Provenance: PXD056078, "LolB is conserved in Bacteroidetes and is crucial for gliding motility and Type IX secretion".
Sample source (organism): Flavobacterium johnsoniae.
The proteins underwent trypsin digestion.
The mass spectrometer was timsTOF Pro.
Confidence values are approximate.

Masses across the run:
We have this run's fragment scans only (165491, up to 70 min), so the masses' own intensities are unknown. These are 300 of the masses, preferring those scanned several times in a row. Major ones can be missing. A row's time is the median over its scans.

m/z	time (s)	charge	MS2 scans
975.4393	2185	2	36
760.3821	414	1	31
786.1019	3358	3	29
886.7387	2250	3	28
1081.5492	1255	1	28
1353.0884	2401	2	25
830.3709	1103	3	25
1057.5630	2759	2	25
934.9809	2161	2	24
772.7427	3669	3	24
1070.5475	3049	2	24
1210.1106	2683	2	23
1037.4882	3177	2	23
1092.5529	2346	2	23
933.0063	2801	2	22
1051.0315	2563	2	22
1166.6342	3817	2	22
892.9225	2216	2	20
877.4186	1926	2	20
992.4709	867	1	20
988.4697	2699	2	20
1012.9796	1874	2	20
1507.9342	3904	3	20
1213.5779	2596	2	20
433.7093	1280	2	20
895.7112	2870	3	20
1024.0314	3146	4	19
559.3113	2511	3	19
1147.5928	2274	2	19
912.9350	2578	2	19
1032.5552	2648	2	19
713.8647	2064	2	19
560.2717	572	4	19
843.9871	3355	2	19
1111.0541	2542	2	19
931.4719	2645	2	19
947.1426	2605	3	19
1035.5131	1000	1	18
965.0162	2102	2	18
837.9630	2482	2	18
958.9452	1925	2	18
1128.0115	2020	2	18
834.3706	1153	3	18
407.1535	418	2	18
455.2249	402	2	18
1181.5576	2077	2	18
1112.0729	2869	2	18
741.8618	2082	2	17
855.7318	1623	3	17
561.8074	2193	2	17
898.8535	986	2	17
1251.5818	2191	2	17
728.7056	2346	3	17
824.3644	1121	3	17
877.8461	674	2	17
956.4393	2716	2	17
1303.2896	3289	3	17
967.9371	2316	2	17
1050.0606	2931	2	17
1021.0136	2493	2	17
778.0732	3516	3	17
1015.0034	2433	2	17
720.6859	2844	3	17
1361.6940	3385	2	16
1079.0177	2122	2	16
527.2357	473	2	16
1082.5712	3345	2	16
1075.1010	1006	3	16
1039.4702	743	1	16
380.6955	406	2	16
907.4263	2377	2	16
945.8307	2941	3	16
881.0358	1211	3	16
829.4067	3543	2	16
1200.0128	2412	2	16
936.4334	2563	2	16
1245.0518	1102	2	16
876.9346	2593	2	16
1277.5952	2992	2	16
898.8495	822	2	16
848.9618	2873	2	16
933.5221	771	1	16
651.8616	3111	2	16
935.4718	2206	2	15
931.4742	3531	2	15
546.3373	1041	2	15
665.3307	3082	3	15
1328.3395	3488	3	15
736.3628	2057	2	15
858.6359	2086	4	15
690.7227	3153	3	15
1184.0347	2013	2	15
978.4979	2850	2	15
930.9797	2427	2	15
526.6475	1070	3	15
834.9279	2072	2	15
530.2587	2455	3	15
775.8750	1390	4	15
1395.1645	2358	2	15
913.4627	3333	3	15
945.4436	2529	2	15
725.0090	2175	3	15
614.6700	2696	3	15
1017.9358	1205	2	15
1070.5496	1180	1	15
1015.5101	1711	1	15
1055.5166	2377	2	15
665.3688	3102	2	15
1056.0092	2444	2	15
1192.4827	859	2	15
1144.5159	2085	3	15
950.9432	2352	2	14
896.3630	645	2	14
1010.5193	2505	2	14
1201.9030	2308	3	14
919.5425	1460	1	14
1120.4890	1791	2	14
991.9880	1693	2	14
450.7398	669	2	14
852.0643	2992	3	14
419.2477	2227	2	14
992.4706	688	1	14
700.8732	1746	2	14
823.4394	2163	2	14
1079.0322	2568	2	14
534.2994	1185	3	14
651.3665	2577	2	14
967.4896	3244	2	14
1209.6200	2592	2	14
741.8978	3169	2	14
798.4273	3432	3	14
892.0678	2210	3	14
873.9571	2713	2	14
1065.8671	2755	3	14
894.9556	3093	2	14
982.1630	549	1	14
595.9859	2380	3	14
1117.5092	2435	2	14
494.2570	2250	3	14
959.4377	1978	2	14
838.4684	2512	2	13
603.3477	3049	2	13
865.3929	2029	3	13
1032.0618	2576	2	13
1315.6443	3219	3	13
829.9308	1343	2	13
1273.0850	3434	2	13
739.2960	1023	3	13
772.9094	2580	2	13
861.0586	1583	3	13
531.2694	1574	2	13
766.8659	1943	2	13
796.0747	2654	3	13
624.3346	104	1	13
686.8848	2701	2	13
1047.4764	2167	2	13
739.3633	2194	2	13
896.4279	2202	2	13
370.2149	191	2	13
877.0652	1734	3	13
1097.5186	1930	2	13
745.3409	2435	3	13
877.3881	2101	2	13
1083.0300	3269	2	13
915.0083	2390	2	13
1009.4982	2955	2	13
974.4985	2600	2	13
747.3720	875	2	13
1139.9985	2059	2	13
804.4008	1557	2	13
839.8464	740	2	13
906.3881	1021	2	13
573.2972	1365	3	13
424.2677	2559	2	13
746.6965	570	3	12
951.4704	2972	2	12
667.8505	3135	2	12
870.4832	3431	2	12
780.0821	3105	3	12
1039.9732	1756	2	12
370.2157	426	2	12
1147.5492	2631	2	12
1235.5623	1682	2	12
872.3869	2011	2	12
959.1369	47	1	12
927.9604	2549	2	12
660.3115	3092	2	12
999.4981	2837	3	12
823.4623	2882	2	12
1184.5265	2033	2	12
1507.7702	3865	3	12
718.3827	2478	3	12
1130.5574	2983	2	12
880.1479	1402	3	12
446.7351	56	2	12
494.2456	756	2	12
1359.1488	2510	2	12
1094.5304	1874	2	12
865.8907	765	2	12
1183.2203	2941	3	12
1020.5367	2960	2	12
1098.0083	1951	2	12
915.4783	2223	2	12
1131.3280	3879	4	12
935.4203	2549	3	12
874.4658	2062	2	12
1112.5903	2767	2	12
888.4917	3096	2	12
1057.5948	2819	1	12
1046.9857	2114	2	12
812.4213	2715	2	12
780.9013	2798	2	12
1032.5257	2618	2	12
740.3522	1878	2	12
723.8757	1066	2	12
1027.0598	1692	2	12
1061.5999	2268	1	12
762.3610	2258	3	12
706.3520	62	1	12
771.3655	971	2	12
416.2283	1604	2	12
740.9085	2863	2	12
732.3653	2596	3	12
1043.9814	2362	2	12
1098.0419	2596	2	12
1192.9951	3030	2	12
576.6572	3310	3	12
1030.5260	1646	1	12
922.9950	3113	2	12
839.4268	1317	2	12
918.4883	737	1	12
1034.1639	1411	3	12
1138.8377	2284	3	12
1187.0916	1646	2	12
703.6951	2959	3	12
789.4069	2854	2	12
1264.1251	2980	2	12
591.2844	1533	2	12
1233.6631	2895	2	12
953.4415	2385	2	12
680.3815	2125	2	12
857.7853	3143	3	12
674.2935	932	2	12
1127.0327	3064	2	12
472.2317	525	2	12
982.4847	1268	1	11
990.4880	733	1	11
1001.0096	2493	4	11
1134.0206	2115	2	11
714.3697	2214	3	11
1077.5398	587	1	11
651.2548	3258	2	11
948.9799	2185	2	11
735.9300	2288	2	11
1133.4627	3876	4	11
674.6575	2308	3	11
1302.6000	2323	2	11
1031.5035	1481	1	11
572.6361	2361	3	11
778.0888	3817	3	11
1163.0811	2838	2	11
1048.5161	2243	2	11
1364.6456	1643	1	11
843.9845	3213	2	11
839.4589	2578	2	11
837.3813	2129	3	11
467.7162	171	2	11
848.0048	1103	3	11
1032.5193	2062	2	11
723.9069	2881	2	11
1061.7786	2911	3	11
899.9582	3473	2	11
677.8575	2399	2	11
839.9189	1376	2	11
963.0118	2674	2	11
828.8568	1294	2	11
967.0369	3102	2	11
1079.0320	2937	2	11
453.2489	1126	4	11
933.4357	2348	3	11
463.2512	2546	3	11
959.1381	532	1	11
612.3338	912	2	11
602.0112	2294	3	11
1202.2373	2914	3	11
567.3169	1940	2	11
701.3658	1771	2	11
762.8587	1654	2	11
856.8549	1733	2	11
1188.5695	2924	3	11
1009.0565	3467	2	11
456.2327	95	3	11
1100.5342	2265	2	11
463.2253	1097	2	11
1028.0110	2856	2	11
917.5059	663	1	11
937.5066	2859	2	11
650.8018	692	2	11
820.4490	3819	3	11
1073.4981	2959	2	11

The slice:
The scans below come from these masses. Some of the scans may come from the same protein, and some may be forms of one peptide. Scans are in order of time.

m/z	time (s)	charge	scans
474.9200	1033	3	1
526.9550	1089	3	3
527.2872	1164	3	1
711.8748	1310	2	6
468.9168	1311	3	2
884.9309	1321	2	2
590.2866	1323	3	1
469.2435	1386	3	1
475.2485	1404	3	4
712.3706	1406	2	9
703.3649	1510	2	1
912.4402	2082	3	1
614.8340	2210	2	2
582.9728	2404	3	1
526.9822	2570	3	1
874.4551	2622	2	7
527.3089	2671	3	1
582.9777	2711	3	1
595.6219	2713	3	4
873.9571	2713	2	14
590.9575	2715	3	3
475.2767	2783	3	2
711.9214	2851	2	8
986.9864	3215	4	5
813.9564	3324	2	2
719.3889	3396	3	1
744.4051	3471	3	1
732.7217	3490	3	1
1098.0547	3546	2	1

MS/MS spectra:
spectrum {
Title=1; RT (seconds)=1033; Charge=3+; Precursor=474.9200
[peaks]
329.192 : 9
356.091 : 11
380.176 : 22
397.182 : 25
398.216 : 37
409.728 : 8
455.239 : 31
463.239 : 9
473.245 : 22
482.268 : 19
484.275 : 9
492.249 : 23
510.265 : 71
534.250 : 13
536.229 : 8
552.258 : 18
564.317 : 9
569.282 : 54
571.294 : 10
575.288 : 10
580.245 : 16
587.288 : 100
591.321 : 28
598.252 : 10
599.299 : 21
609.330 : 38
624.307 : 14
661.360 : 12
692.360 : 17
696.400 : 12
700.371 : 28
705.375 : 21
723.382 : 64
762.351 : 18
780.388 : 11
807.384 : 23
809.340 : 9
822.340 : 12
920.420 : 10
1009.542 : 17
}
Interpreted peaks:
- 329.192: y3
- 473.245: y5
- 587.288: y6
- 700.371: y7
- 397.182: b4
- 510.265: b5
- 609.330: b6
- 723.382: b7
- 398.216: y4-H2O
- 455.239: y5-H2O
- 569.282: y6-H2O
- 1009.542: y10-NH3
- 591.321: b6-H2O
- 409.728: b8-H2O 2+
- 482.268: a5
Leading candidate: HTSALVNINGSPGR
Estimated confidence: 0.99
Source protein: TonB-dependent receptor, plug (Fjoh_1490, A5FJU2)

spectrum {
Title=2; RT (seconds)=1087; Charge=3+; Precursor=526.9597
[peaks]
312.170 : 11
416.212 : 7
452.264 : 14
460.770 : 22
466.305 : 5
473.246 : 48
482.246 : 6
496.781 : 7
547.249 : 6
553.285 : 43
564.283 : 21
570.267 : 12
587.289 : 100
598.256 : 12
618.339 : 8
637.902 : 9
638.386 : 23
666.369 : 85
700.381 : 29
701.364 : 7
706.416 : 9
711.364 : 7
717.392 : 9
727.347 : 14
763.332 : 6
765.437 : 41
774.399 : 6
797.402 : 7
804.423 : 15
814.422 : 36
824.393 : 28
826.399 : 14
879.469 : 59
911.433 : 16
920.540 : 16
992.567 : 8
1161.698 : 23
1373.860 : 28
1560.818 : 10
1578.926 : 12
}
Relative to scan 1, this peptide measures about 156.12 Da heavier. Shared peaks include that scan's y5, y6 and y7. Moved by the same mass: that scan's b5 to 666.369 (b6 here), b6 to 765.437 (b7 here).
Interpreted peaks:
- 473.246: y5
- 587.289: y6
- 700.381: y7
- 814.422: y8
- 482.246: b4
- 553.285: b5
- 666.369: b6
- 765.437: b7
- 879.469: b8
- 992.567: b9
- 496.781: b9 2+
- 312.170: y3-NH3
- 570.267: y6-NH3
- 797.402: y8-NH3
Leading candidate: RHTSALVNINGSPGR
Estimated confidence: 0.90
Source protein: TonB-dependent receptor, plug (Fjoh_1490, A5FJU2)

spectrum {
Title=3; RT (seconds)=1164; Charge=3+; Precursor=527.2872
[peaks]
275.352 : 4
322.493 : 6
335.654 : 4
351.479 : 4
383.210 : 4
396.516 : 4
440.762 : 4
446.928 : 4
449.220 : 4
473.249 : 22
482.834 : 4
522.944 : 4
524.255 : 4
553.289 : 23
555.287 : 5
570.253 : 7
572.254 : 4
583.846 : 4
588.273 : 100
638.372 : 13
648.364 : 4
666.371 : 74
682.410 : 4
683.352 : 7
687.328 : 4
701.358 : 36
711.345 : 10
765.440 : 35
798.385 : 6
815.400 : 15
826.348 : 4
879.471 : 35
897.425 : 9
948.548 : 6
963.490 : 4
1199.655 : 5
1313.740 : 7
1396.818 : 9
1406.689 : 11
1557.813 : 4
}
Against scan 2, the neutral mass is about 0.98 Da heavier. Recurring here: that scan's b5, b6, b7, b8 and y5. Moved by the same mass: that scan's y6 to 588.273, y7 to 701.358, y8 to 815.400.
Interpreted peaks:
- 473.249: y5
- 588.273: y6
- 701.358: y7
- 815.400: y8
- 553.289: b5
- 666.371: b6
- 765.440: b7
- 879.471: b8
- 683.352: y7-H2O
- 798.385: y8-NH3
- 449.220: y9-NH3 2+
- 1406.689: y14-NH3
- 648.364: b6-H2O
- 638.372: a6
Leading candidate: RHTSALVNIN(deam)GSPGR
Estimated confidence: 0.90
Source protein: TonB-dependent receptor, plug (Fjoh_1490, A5FJU2)

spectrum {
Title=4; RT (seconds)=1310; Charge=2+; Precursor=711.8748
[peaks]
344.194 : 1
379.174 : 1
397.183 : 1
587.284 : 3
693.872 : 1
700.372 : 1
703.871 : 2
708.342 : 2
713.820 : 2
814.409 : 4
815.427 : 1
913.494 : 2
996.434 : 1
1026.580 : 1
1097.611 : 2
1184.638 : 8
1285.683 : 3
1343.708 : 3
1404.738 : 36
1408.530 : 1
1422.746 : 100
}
The same neutral mass as scan 1, in a different charge state, but 5 min later. Shared peaks include scan 1's b4, y6 and y7.
Interpreted peaks:
- 587.284: y6
- 700.372: y7
- 814.409: y8
- 913.494: y9
- 1026.580: y10
- 1097.611: y11
- 1184.638: y12
- 1285.683: y13
- 397.183: b4
- 379.174: b4-H2O
- 1422.746: prec
Leading candidate: HTSALVNINGSPGR
Estimated confidence: 0.90
Source protein: TonB-dependent receptor, plug (Fjoh_1490, A5FJU2)

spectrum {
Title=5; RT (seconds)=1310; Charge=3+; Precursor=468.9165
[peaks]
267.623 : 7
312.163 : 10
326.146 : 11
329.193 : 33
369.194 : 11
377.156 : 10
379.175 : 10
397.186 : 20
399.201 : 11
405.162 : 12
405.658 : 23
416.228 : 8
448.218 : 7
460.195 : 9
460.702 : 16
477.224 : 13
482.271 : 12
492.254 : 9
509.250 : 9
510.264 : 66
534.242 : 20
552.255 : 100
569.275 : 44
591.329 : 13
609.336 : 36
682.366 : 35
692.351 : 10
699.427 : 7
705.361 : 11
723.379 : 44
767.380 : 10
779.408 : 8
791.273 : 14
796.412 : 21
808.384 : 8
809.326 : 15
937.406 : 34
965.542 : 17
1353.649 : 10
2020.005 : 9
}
Interpreted peaks:
- 329.193: y3
- 569.275: y6
- 682.366: y7
- 796.412: y8
- 326.146: b3
- 397.186: b4
- 510.264: b5
- 609.336: b6
- 723.379: b7
- 312.163: y3-NH3
- 552.255: y6-NH3
- 379.175: b4-H2O
- 492.254: b5-H2O
- 591.329: b6-H2O
- 705.361: b7-H2O
- 482.271: a5
- 399.201: internal NING
Leading candidate: HTSALVNINGS(-h2o)PGR
Estimated confidence: 0.25
Lower-ranked matches: other - 0.75
Source protein: TonB-dependent receptor, plug (Fjoh_1490, A5FJU2), if the peptide is right

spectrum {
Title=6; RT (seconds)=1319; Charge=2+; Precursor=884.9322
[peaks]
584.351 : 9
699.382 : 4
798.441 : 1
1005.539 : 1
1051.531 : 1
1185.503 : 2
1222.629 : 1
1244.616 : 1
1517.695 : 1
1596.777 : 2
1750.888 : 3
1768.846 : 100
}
Interpreted peaks:
- 584.351: y5
- 699.382: y6
- 798.441: y7
- 1222.629: y11
- 1596.777: y15
- 1185.503: b12
- 1768.846: prec
Leading candidate: ATSTADATDHVDPAQLR
Estimated confidence: 0.90
Source protein: TonB-dependent receptor, plug (Fjoh_1490, A5FJU2)

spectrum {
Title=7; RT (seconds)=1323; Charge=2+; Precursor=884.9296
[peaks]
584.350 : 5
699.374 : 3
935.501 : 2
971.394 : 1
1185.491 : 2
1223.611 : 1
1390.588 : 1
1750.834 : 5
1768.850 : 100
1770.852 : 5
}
The same precursor as scan 6 and at about the same time. Shared peaks include that scan's b12, y5 and y6.
Interpreted peaks:
- 584.350: y5
- 699.374: y6
- 935.501: y8
- 971.394: b10
- 1185.491: b12
Leading candidate: ATSTADATDHVDPAQLR
Estimated confidence: 0.90
Source protein: TonB-dependent receptor, plug (Fjoh_1490, A5FJU2)

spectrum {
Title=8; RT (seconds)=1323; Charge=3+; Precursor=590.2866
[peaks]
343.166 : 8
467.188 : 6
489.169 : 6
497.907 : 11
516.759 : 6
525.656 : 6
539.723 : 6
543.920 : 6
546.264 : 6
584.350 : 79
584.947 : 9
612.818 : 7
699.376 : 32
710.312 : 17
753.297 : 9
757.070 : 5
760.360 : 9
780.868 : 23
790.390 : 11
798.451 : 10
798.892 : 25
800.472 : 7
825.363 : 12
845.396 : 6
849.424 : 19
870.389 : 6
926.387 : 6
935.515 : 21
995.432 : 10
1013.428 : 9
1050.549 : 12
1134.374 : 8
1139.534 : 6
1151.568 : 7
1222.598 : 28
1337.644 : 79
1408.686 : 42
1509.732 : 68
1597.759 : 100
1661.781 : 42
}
Same neutral mass as scan 7, in a different charge state and at about the same time. The peaks in common include that scan's y5, y6 and y8.
Interpreted peaks:
- 584.350: y5
- 699.376: y6
- 798.451: y7
- 935.515: y8
- 1050.549: y9
- 1151.568: y10
- 1222.598: y11
- 1337.644: y12
- 1408.686: y13
- 1509.732: y14
- 798.892: y15 2+
- 849.424: y16 2+
- 516.759: y9-H2O 2+
- 343.166: b4-H2O
- 467.188: internal DHVD
Leading candidate: ATSTADATDHVDPAQLR
Estimated confidence: 0.99
Source protein: TonB-dependent receptor, plug (Fjoh_1490, A5FJU2)

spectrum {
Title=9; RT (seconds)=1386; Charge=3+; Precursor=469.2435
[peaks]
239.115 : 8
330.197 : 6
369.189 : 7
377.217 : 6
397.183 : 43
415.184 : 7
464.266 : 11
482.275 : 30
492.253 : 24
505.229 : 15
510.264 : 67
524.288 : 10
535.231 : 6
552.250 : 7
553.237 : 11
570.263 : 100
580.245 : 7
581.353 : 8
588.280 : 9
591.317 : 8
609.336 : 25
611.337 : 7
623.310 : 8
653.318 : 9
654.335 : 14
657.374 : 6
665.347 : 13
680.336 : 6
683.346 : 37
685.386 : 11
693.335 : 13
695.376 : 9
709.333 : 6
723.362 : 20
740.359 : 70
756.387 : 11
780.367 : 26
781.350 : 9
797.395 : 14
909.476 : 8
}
Interpreted peaks:
- 570.263: y6
- 683.346: y7
- 797.395: y8
- 239.115: b2
- 397.183: b4
- 510.264: b5
- 609.336: b6
- 552.250: y6-H2O
- 553.237: y6-NH3
- 780.367: y8-NH3
- 492.253: b5-H2O
- 369.189: a4
- 482.275: a5
Leading candidate: HTSALVNIN(-nh3)GSPGR
Estimated confidence: 0.35
Lower-ranked matches: other - 0.65
Source protein: TonB-dependent receptor, plug (Fjoh_1490, A5FJU2), if the peptide is right

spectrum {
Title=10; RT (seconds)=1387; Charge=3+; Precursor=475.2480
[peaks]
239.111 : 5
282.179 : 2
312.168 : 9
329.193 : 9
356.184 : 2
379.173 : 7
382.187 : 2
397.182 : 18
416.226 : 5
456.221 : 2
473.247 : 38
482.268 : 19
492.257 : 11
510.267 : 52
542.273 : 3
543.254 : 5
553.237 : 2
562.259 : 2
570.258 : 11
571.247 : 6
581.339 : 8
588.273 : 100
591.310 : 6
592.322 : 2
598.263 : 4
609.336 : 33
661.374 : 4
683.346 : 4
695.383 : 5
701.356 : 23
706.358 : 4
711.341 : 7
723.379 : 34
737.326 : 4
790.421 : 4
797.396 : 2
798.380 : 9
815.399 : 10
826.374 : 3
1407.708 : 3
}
Compared with scan 1, this peptide measures about 0.98 Da heavier. Shared peaks include that scan's b4, b5, b6, b7, y3 and y5. Moved by the same mass: that scan's y6 to 588.273, y7 to 701.356.
Interpreted peaks:
- 329.193: y3
- 416.226: y4
- 473.247: y5
- 588.273: y6
- 701.356: y7
- 815.399: y8
- 239.111: b2
- 397.182: b4
- 510.267: b5
- 609.336: b6
- 723.379: b7
- 312.168: y3-NH3
- 456.221: y5-NH3
- 570.258: y6-H2O
- 571.247: y6-NH3
- 683.346: y7-H2O
- 797.396: y8-H2O
- 798.380: y8-NH3
- 379.173: b4-H2O
- 492.257: b5-H2O
- 706.358: b7-NH3
- 482.268: a5
- 581.339: a6
- 695.383: a7
Leading candidate: HTSALVNIN(deam)GSPGR
Estimated confidence: 0.99
Source protein: TonB-dependent receptor, plug (Fjoh_1490, A5FJU2)

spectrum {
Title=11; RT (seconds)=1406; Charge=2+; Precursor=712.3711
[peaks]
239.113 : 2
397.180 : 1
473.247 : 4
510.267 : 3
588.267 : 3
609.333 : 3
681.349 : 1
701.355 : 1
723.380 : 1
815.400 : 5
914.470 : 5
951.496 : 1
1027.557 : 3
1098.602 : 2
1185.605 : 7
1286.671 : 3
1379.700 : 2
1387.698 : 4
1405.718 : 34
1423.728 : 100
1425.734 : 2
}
The same neutral mass as scan 10, in a different charge state and at about the same time. Recurring here: that scan's b4, b5, b6, b7, y5, y6, y7 and y8.
Interpreted peaks:
- 473.247: y5
- 588.267: y6
- 701.355: y7
- 815.400: y8
- 914.470: y9
- 1027.557: y10
- 1098.602: y11
- 1185.605: y12
- 1286.671: y13
- 239.113: b2
- 397.180: b4
- 510.267: b5
- 609.333: b6
- 723.380: b7
- 951.496: b9
- 1423.728: prec
Leading candidate: HTSALVNIN(deam)GSPGR
Estimated confidence: 0.99
Source protein: TonB-dependent receptor, plug (Fjoh_1490, A5FJU2)

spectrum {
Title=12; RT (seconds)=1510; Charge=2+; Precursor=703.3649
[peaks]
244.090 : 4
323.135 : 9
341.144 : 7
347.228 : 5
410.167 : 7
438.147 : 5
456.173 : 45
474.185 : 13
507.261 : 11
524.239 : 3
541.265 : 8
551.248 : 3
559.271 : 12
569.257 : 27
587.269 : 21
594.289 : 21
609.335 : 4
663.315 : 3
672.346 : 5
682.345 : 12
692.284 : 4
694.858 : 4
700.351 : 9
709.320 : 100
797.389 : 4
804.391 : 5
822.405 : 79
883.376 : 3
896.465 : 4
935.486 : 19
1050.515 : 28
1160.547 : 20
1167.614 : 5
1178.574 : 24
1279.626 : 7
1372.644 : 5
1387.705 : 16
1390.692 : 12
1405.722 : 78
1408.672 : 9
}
Interpreted peaks:
- 797.389: y8
- 896.465: y9
- 1167.614: y12
- 609.335: b6
- 694.858: prec-NH3 2+
- 1405.722: prec
Leading candidate: HTSALVN(-nh3)INGSPGR
Estimated confidence: 0.20
Lower-ranked matches: HTSALVNIN(-nh3)GSPGR - 0.20; other - 0.60
The fragments leave the site open.
Source protein: TonB-dependent receptor, plug (Fjoh_1490, A5FJU2), if the peptide is right

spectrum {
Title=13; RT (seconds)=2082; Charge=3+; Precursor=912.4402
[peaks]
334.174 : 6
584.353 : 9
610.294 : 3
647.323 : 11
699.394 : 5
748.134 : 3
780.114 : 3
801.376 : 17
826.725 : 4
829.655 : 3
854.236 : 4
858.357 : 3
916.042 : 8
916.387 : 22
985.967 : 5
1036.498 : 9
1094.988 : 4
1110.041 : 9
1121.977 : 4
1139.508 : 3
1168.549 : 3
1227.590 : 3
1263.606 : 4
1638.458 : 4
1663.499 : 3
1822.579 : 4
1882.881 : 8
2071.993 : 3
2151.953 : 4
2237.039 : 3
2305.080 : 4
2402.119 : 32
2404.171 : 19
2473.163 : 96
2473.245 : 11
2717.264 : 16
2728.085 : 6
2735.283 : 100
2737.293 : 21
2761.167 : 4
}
Interpreted peaks:
- 584.353: y5
- 1882.881: y18
- 2305.080: y22
- 2402.119: y23
- 801.376: y23 3+
- 2473.163: y24
- 334.174: b3
- 2151.953: b21
- 647.323: b6-H2O
- 2735.283: prec
Leading candidate: YVAPSFTSNATSTADATDHVDPAQLR
Estimated confidence: 0.60
Lower-ranked matches: other - 0.40
Source protein: TonB-dependent receptor, plug (Fjoh_1490, A5FJU2), if the peptide is right

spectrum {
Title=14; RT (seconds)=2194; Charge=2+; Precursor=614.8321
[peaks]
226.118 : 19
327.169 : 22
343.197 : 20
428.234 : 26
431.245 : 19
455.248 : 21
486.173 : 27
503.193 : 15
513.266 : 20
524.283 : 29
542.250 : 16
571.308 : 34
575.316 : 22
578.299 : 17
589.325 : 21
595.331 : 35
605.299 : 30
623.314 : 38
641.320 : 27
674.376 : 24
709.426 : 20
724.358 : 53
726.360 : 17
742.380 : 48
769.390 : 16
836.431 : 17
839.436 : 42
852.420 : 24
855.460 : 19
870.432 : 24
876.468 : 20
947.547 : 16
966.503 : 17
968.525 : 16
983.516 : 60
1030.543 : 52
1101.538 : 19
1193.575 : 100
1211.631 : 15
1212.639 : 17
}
Interpreted peaks:
- 226.118: b3
- 542.250: b6
- 641.320: b7
- 742.380: b8
- 870.432: b9
- 983.516: b10
- 571.308: y5-NH3
- 623.314: b7-H2O
- 724.358: b8-H2O
- 852.420: b9-H2O
- 966.503: b10-NH3
- 343.197: internal TQI
- 513.266: internal PQTSV
Leading candidate: GAPQTSVTQILN
Estimated confidence: 0.99
Source protein: TonB-dependent receptor, plug (Fjoh_1490, A5FJU2)

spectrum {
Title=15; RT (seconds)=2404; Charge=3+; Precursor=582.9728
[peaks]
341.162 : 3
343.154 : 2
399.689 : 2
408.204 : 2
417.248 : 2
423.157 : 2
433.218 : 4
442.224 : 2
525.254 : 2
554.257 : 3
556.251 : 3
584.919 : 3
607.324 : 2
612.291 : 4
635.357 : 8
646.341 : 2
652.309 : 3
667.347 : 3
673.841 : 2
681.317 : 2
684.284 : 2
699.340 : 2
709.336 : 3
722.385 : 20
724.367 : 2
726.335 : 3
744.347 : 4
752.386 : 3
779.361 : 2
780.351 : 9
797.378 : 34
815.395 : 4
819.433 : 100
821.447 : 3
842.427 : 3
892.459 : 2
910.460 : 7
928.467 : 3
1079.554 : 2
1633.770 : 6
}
Interpreted peaks:
- 417.248: y3
- 635.357: y5
- 722.385: y6
- 819.433: y7
- 752.386: y14 2+
- 744.347: b8
- 815.395: b9
- 928.467: b10
- 607.324: y11-NH3 2+
- 612.291: b7-H2O
- 726.335: b8-H2O
- 797.378: b9-H2O
- 910.460: b10-H2O
Leading candidate: GSVGTDLNAIPSFAIER
Estimated confidence: 0.90
Source protein: TonB-dependent receptor, plug (Fjoh_1490, A5FJU2)

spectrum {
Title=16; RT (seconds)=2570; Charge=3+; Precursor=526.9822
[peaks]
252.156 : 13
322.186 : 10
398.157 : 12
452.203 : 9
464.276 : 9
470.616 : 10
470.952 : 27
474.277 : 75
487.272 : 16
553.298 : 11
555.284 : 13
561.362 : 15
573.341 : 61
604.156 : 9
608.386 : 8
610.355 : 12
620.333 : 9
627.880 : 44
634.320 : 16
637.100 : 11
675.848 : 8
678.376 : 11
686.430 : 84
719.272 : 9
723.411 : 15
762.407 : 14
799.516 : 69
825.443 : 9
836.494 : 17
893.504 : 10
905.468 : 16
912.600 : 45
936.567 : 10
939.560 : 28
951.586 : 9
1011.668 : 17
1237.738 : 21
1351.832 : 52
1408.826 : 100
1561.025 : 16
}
Interpreted peaks:
- 474.277: y4
- 573.341: y5
- 686.430: y6
- 799.516: y7
- 912.600: y8
- 1011.668: y9
- 627.880: y11 2+
- 1408.826: y13
- 893.504: b9
- 1237.738: y11-NH3
- 762.407: b8-H2O
- 553.298: internal PDQVL
Leading candidate: GLGPDQVLILVNGKR
Estimated confidence: 0.99
Source protein: TonB-dependent receptor, plug (Fjoh_1490, A5FJU2)

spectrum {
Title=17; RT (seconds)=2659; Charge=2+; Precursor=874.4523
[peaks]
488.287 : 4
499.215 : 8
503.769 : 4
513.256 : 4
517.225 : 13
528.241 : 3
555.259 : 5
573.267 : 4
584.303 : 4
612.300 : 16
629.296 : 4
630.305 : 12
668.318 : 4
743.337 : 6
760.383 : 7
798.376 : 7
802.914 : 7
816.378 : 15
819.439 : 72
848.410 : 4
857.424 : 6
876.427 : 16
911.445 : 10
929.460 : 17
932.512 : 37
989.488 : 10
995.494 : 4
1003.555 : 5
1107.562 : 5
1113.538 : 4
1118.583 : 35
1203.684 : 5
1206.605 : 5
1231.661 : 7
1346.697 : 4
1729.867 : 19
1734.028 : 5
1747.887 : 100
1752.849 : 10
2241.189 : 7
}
Against scan 15, this peptide measures about 0.99 Da heavier. Shared peaks include scan 15's y7. Moved by the same mass: scan 15's b9 to 816.378, b10 to 929.460.
Interpreted peaks:
- 488.287: y4
- 819.439: y7
- 932.512: y8
- 1003.555: y9
- 1118.583: y10
- 1231.661: y11
- 1346.697: y12
- 517.225: b6
- 630.305: b7
- 816.378: b9
- 929.460: b10
- 1113.538: b12
- 499.215: b6-H2O
- 612.300: b7-H2O
- 798.376: b9-H2O
- 911.445: b10-H2O
- 1747.887: prec
Leading candidate: GSVGTDLN(deam)AIPSFAIER
Estimated confidence: 0.99
Source protein: TonB-dependent receptor, plug (Fjoh_1490, A5FJU2)

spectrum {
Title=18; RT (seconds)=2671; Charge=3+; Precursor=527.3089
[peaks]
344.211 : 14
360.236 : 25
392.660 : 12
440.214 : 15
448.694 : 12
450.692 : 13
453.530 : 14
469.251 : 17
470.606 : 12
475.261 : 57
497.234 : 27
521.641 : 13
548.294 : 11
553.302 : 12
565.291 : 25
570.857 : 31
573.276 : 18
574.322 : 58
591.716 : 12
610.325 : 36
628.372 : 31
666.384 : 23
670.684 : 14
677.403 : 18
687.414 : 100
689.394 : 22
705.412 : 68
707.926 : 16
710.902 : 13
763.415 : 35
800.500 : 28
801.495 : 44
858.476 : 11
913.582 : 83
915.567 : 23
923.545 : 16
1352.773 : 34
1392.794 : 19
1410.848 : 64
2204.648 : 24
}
Compared with scan 16, the neutral mass is about 0.98 Da heavier. Shifted by that mass: scan 16's y4 to 475.261, y5 to 574.322, y6 to 687.414, y7 to 800.500, y8 to 913.582.
Interpreted peaks:
- 360.236: y3
- 475.261: y4
- 574.322: y5
- 687.414: y6
- 344.211: y6 2+
- 800.500: y7
- 913.582: y8
- 570.857: y10 2+
- 628.372: y11 2+
- 1352.773: y12
- 705.412: y13 2+
- 470.606: y13 3+
- 440.214: b5
- 1392.794: y13-NH3
- 521.641: prec-NH3 3+
- 553.302: internal PDQVL
- 666.384: internal PDQVLI
Leading candidate: GLGPDQVLILVN(deam)GKR
Estimated confidence: 0.99
Source protein: TonB-dependent receptor, plug (Fjoh_1490, A5FJU2)

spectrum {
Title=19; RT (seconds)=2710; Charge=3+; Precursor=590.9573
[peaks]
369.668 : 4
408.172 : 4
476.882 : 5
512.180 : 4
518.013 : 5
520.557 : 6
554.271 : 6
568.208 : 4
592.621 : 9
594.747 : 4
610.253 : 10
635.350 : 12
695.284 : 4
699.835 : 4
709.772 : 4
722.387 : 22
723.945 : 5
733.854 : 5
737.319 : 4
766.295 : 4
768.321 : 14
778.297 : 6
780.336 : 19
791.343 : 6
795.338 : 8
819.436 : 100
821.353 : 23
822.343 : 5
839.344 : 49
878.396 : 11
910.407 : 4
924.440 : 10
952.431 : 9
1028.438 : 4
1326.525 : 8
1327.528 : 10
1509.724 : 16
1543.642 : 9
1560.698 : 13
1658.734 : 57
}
Interpreted peaks:
- 635.350: y5
- 722.387: y6
- 819.436: y7
- 768.321: b8
- 839.344: b9
- 952.431: b10
- 1509.724: y14-H2O
- 924.440: a10
Leading candidate: GSVGTDLNAIPSFAIER + an aluminium ion in place of three protons (+23.958 Da) (site open)
Estimated confidence: 0.40
Lower-ranked matches: other - 0.60
Source protein: TonB-dependent receptor, plug (Fjoh_1490, A5FJU2), if the peptide is right

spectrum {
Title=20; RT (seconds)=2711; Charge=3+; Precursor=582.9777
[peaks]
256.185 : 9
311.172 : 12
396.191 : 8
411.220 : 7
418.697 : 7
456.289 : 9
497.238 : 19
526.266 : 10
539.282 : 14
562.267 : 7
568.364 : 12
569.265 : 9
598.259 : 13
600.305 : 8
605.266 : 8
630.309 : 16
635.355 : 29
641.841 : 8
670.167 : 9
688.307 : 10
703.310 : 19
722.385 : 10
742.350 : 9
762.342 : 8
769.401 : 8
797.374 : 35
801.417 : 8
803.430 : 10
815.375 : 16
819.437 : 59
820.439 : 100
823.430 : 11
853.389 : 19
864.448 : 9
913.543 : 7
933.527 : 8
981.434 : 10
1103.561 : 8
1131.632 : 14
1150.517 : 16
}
Same precursor as scan 15, but 5 min later. The peaks in common include that scan's y5, y6 and y7.
Interpreted peaks:
- 635.355: y5
- 722.385: y6
- 819.437: y7
- 630.309: b7
- 801.417: y7-H2O
- 797.374: b9-H2O
Leading candidate: GSVGTDLNAIPSFAIER
Estimated confidence: 0.90
Source protein: TonB-dependent receptor, plug (Fjoh_1490, A5FJU2)

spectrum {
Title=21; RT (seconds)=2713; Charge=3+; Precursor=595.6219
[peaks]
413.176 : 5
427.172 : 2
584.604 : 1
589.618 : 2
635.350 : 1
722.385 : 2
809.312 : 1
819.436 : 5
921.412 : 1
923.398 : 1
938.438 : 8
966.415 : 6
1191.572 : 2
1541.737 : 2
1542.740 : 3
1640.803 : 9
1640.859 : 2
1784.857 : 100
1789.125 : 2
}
Interpreted peaks:
- 635.350: y5
- 722.385: y6
- 819.436: y7
- 1541.737: y14
- 1640.803: y15
- 966.415: b10
- 589.618: prec-H2O 3+
- 1784.857: prec
- 1542.740: y14 isotope
Leading candidate: GSVGTDLNAIPSFAIER plus a calcium ion in place of two protons (+37.947 Da), site not determined
Estimated confidence: 0.40
Lower-ranked matches: other - 0.60
Source protein: TonB-dependent receptor, plug (Fjoh_1490, A5FJU2), if the peptide is right

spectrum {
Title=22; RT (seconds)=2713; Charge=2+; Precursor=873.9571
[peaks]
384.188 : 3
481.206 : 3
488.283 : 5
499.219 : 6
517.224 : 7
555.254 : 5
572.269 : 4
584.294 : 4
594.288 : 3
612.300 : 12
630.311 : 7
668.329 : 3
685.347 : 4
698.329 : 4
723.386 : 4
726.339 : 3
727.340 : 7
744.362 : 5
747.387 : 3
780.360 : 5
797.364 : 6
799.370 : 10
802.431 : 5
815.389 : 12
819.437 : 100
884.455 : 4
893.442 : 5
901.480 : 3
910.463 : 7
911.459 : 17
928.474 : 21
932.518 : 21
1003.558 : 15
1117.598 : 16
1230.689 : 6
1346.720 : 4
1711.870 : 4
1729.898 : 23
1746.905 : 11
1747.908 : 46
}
The same neutral mass as scan 15, in a different charge state, but 5 min later. Shared peaks include that scan's b8, b9, b10 and y7.
Interpreted peaks:
- 488.283: y4
- 819.437: y7
- 932.518: y8
- 1003.558: y9
- 1117.598: y10
- 1230.689: y11
- 517.224: b6
- 630.311: b7
- 744.362: b8
- 815.389: b9
- 928.474: b10
- 384.188: b5-H2O
- 499.219: b6-H2O
- 612.300: b7-H2O
- 726.339: b8-H2O
- 910.463: b10-H2O
- 911.459: b10-NH3
- 1746.905: prec
Leading candidate: GSVGTDLNAIPSFAIER
Estimated confidence: 0.90
Source protein: TonB-dependent receptor, plug (Fjoh_1490, A5FJU2)

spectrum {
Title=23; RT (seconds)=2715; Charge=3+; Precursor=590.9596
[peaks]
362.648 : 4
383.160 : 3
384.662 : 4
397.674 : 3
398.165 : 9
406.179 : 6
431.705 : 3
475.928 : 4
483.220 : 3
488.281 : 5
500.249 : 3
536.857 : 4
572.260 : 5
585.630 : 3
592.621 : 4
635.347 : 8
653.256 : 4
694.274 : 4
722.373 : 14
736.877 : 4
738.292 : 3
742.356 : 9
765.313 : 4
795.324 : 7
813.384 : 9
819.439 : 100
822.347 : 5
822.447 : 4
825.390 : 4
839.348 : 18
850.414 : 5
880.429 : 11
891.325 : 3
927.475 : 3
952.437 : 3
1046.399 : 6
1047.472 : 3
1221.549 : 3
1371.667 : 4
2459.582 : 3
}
Interpreted peaks:
- 488.281: y4
- 635.347: y5
- 722.373: y6
- 819.439: y7
- 839.348: b9
- 952.437: b10
Leading candidate: GSVGTDLNAIPSFAIER + an aluminium ion in place of three protons (+23.958 Da) (site open)
Estimated confidence: 0.40
Lower-ranked matches: other - 0.60
Source protein: TonB-dependent receptor, plug (Fjoh_1490, A5FJU2), if the peptide is right

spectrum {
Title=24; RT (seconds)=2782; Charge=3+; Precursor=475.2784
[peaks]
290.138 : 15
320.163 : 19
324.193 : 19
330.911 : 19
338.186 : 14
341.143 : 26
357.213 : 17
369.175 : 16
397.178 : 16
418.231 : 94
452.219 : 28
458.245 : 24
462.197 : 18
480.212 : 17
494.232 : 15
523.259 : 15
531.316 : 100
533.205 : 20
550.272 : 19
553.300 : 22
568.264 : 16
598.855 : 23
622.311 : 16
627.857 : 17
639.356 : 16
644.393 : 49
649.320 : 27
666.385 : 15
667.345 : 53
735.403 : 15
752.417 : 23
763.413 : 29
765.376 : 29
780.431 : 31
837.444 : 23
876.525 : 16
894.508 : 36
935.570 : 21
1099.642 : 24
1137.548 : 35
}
Against scan 18, the neutral mass is about 156.09 Da lighter. Shifted by that mass: that scan's y5 to 418.231 (y4 here), y6 to 531.316 (y5 here), y7 to 644.393 (y6 here).
Interpreted peaks:
- 418.231: y4
- 531.316: y5
- 644.393: y6
- 1099.642: y10
- 598.855: y11 2+
- 667.345: b7
- 780.431: b8
- 550.272: b6-H2O
- 763.413: b8-NH3
- 553.300: internal PDQVL
- 666.385: internal PDQVLI
Leading candidate: GLGPDQVLILVN(deam)GK
Estimated confidence: 0.85
Lower-ranked matches: other - 0.15
Source protein: TonB-dependent receptor, plug (Fjoh_1490, A5FJU2)

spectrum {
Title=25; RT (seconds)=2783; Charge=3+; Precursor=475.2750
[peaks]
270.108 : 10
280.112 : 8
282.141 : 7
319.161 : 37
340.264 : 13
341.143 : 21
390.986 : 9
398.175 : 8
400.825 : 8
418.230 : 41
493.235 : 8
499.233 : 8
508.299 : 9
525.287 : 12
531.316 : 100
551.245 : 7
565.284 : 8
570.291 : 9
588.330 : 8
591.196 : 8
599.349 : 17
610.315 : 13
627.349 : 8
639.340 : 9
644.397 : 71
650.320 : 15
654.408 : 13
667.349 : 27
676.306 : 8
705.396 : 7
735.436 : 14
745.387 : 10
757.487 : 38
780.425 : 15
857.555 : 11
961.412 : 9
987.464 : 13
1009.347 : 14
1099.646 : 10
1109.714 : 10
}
The same precursor as scan 24 and at about the same time. Shared peaks include that scan's b7, b8, y4, y5, y6 and y10.
Interpreted peaks:
- 319.161: y3
- 418.230: y4
- 531.316: y5
- 644.397: y6
- 757.487: y7
- 1099.646: y10
- 627.349: y12 2+
- 667.349: b7
- 780.425: b8
- 551.245: b6-NH3
- 650.320: b7-NH3
- 270.108: internal GPD
- 341.143: internal PDQ
Leading candidate: GLGPDQVLILVN(deam)GK
Estimated confidence: 0.95
Source protein: TonB-dependent receptor, plug (Fjoh_1490, A5FJU2)

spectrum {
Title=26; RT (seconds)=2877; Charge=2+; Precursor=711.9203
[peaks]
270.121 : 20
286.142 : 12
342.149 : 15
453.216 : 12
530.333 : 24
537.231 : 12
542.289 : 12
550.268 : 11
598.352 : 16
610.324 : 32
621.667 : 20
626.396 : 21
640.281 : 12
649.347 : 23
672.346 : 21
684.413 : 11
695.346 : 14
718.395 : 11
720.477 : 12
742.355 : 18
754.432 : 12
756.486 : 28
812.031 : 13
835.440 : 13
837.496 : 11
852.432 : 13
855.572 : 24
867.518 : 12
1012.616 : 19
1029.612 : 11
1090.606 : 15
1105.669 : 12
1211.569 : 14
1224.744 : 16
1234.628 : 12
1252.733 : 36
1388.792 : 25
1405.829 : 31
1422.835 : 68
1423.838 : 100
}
Compared with scan 16, this peptide measures about 156.10 Da lighter. Shifted by that mass: that scan's y6 to 530.333 (y5 here), y9 to 855.572 (y8 here), y13 to 1252.733 (y12 here).
Interpreted peaks:
- 530.333: y5
- 855.572: y8
- 1252.733: y12
- 1105.669: b11
- 626.396: y6-NH3
- 550.268: b6-H2O
- 1422.835: prec
- 1423.838: prec isotope
Leading candidate: GLGPDQVLILVNGK
Estimated confidence: 0.90
Source protein: TonB-dependent receptor, plug (Fjoh_1490, A5FJU2)

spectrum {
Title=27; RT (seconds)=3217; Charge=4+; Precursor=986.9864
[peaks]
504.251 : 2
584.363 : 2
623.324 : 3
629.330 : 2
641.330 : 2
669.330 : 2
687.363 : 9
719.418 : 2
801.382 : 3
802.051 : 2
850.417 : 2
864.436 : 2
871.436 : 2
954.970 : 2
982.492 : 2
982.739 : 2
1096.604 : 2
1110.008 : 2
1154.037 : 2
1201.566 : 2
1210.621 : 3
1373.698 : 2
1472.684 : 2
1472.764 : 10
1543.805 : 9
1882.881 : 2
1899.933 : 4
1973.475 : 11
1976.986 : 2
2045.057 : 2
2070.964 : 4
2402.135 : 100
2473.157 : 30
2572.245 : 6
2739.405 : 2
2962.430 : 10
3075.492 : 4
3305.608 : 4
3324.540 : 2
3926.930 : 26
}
Interpreted peaks:
- 584.363: y5
- 669.330: y12 2+
- 1882.881: y18
- 2070.964: y20
- 2402.135: y23
- 1201.566: y23 2+
- 801.382: y23 3+
- 2473.157: y24
- 2572.245: y25
- 2962.430: y28
- 3075.492: y29
- 954.970: y36 4+
- 641.330: b7
- 1096.604: b11
- 1210.621: b12
- 1373.698: b13
- 1472.764: b14
- 1543.805: b15
- 1472.684: y28-H2O 2+
- 1899.933: y36-H2O 2+
- 623.324: b7-H2O
- 2045.057: b20-H2O
- 982.492: prec-H2O 4+
- 982.739: prec-NH3 4+
Leading candidate: GAPQTSVTQILNYVAPSFTSNATSTADATDHVDPAQLR
Estimated confidence: 0.90
Source protein: TonB-dependent receptor, plug (Fjoh_1490, A5FJU2)

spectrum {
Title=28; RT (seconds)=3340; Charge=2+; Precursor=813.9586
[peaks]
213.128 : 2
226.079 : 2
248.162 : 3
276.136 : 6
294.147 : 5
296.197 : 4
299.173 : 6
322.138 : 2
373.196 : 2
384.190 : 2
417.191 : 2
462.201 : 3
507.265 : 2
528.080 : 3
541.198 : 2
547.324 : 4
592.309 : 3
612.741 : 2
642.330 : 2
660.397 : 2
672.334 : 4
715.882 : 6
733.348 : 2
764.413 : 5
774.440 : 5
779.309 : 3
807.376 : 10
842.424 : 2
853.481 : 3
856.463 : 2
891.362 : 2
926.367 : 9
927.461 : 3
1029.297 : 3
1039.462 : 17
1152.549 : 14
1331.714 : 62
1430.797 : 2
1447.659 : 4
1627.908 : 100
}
Interpreted peaks:
- 248.162: y2
- 660.397: y6
- 774.440: y7
- 1331.714: y12
- 1430.797: y13
- 764.413: y14 2+
- 296.197: b3
- 853.481: b8
- 299.173: internal NIA
- 672.334: internal PVDVFN
Leading candidate: VPVPVDVFNIADITK
Estimated confidence: 0.70
Lower-ranked matches: other - 0.30
Source protein: TonB-dependent receptor, plug (Fjoh_1490, A5FJU2), if the peptide is right

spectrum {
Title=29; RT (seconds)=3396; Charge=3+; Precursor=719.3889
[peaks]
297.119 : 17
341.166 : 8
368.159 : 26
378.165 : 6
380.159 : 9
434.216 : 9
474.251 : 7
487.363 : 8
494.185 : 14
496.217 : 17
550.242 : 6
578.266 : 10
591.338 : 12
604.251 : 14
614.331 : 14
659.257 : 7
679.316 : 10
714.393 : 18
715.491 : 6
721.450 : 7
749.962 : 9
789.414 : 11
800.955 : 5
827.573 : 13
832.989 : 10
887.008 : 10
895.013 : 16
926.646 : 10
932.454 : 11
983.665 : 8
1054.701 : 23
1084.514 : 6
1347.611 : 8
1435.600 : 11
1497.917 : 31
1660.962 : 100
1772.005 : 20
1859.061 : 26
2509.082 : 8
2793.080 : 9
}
Interpreted peaks:
- 487.363: y4
- 827.573: y7
- 926.646: y8
- 983.665: y9
- 1054.701: y10
- 1497.917: y15
- 1660.962: y16
- 895.013: y17 2+
- 297.119: b4
- 368.159: b5
- 496.217: b6
- 1772.005: y17-NH3
Leading candidate: D(-h2o)GAAAQYGSDAIAGVINIVLKK
Estimated confidence: 0.35
Lower-ranked matches: other - 0.65
Source protein: TonB-dependent receptor, plug (Fjoh_1490, A5FJU2), if the peptide is right

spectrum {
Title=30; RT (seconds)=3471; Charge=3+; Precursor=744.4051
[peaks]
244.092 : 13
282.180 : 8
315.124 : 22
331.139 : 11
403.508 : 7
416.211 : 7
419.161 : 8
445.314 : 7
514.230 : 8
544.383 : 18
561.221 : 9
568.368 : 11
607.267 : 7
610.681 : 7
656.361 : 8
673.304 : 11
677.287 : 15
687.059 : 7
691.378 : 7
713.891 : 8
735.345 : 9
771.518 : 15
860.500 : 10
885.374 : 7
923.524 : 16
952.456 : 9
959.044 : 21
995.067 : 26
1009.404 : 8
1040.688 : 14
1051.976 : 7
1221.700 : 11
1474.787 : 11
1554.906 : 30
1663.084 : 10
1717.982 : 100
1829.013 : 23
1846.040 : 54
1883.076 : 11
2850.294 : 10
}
Interpreted peaks:
- 445.314: y3
- 544.383: y4
- 771.518: y6
- 1040.688: y9
- 1554.906: y15
- 1717.982: y16
- 1846.040: y17
- 923.524: y17 2+
- 959.044: y18 2+
- 687.059: y20 3+
- 244.092: b3
- 315.124: b4
- 514.230: b6
- 677.287: b7
- 1829.013: y17-NH3
Leading candidate: DGAAAQYGSDAIAGVINIVLK(cam)K
Estimated confidence: 0.35
Lower-ranked matches: other - 0.65
Source protein: TonB-dependent receptor, plug (Fjoh_1490, A5FJU2), if the peptide is right

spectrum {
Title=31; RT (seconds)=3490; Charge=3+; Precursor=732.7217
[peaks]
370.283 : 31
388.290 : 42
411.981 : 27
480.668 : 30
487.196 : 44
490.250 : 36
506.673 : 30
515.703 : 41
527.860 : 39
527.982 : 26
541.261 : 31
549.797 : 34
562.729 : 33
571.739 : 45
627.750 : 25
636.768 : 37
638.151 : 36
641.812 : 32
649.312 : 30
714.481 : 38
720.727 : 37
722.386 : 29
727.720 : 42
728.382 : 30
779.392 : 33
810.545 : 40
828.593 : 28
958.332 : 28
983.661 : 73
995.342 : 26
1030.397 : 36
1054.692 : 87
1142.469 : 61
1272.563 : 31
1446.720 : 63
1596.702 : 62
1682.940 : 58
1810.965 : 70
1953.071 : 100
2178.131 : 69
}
Interpreted peaks:
- 388.290: y3
- 714.481: y6
- 983.661: y9
- 1054.692: y10
- 527.860: y10 2+
- 1682.940: y16
- 1953.071: y19
- 1142.469: b12
- 1596.702: b17
- 370.283: y3-H2O
- 810.545: y7-NH3
Leading candidate: DGAAAQYGSDAIAGVINIVLKK + a sodium ion in place of a proton (+21.982 Da) (site open)
Estimated confidence: 0.40
Lower-ranked matches: other - 0.60
Source protein: TonB-dependent receptor, plug (Fjoh_1490, A5FJU2), if the peptide is right

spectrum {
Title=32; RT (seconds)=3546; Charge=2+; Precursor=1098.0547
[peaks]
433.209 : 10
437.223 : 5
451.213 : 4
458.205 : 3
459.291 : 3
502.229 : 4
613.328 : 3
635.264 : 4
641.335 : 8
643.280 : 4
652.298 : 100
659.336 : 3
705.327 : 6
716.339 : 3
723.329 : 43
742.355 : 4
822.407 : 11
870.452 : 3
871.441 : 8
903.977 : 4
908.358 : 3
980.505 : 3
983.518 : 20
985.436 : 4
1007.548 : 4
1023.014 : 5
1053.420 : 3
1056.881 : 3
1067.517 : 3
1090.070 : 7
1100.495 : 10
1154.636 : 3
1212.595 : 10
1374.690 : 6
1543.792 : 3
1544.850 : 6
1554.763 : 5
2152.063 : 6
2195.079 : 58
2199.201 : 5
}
Relative to scan 27, this peptide measures about 1749.82 Da lighter. The peaks in common include scan 27's b7 and b15. Moved by the same mass: scan 27's y23 to 652.298 (y6 here), y24 to 723.329 (y7 here), y25 to 822.407 (y8 here), y28 to 1212.595 (y11 here).
Interpreted peaks:
- 652.298: y6
- 723.329: y7
- 822.407: y8
- 1212.595: y11
- 1554.763: y14
- 641.335: b7
- 983.518: b10
- 1543.792: b15
- 635.264: y6-NH3
- 705.327: y7-H2O
- 437.223: b5-H2O
- 613.328: a7
- 433.209: internal PSFT
Leading candidate: GAPQTSVTQILNYVAPSFTSN
Estimated confidence: 0.90
Source protein: TonB-dependent receptor, plug (Fjoh_1490, A5FJU2)

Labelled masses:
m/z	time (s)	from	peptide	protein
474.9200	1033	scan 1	HTSALVNINGSPGR	TonB-dependent receptor, plug (A5FJU2)
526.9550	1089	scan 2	RHTSALVNINGSPGR	TonB-dependent receptor, plug (A5FJU2)
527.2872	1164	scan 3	RHTSALVNIN(deam)GSPGR	TonB-dependent receptor, plug (A5FJU2)
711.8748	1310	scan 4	HTSALVNINGSPGR	TonB-dependent receptor, plug (A5FJU2)
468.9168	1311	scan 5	HTSALVNINGS(-h2o)PGR (only a guess)	TonB-dependent receptor, plug (A5FJU2), if the peptide is right
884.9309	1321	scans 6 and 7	ATSTADATDHVDPAQLR	TonB-dependent receptor, plug (A5FJU2)
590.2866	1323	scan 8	ATSTADATDHVDPAQLR	TonB-dependent receptor, plug (A5FJU2)
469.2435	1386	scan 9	HTSALVNIN(-nh3)GSPGR (only a guess)	TonB-dependent receptor, plug (A5FJU2), if the peptide is right
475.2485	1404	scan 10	HTSALVNIN(deam)GSPGR	TonB-dependent receptor, plug (A5FJU2)
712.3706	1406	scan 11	HTSALVNIN(deam)GSPGR	TonB-dependent receptor, plug (A5FJU2)
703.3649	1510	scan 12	HTSALVN(-nh3)INGSPGR (only a guess)	TonB-dependent receptor, plug (A5FJU2), if the peptide is right
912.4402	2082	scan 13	YVAPSFTSNATSTADATDHVDPAQLR (uncertain)	TonB-dependent receptor, plug (A5FJU2), if the peptide is right
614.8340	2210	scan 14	GAPQTSVTQILN	TonB-dependent receptor, plug (A5FJU2)
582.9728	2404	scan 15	GSVGTDLNAIPSFAIER	TonB-dependent receptor, plug (A5FJU2)
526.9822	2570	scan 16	GLGPDQVLILVNGKR	TonB-dependent receptor, plug (A5FJU2)
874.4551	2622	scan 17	GSVGTDLN(deam)AIPSFAIER	TonB-dependent receptor, plug (A5FJU2)
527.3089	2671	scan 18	GLGPDQVLILVN(deam)GKR	TonB-dependent receptor, plug (A5FJU2)
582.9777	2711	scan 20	GSVGTDLNAIPSFAIER	TonB-dependent receptor, plug (A5FJU2)
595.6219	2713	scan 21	GSVGTDLNAIPSFAIER, carrying a calcium ion in place of two protons (+37.947 Da) at an undetermined site (only a guess)	TonB-dependent receptor, plug (A5FJU2), if the peptide is right
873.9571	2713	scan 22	GSVGTDLNAIPSFAIER	TonB-dependent receptor, plug (A5FJU2)
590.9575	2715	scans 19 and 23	GSVGTDLNAIPSFAIER + an aluminium ion in place of three protons (+23.958 Da) (site open) (only a guess)	TonB-dependent receptor, plug (A5FJU2), if the peptide is right
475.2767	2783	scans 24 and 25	GLGPDQVLILVN(deam)GK	TonB-dependent receptor, plug (A5FJU2)
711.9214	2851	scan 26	GLGPDQVLILVNGK	TonB-dependent receptor, plug (A5FJU2)
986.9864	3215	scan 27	GAPQTSVTQILNYVAPSFTSNATSTADATDHVDPAQLR	TonB-dependent receptor, plug (A5FJU2)
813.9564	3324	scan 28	VPVPVDVFNIADITK (uncertain)	TonB-dependent receptor, plug (A5FJU2), if the peptide is right
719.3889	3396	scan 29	D(-h2o)GAAAQYGSDAIAGVINIVLKK (only a guess)	TonB-dependent receptor, plug (A5FJU2), if the peptide is right
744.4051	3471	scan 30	DGAAAQYGSDAIAGVINIVLK(cam)K (only a guess)	TonB-dependent receptor, plug (A5FJU2), if the peptide is right
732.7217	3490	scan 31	DGAAAQYGSDAIAGVINIVLKK with a sodium ion in place of a proton (+21.982 Da); the site is not settled (only a guess)	TonB-dependent receptor, plug (A5FJU2), if the peptide is right
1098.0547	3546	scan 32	GAPQTSVTQILNYVAPSFTSN	TonB-dependent receptor, plug (A5FJU2)

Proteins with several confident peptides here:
- Scans 1, 2, 3, 4, 6, 7, 8, 10, 11, 14, 15, 16, 17, 18, 20, 22, 24, 25, 26, 27 and 32: 9 peptides of TonB-dependent receptor, plug (Fjoh_1490, A5FJU2). These scans cover residues 67-151 of its 948 residues. Scans 5, 9, 12, 13, 19, 21, 23, 28, 29, 30 and 31 may belong here too.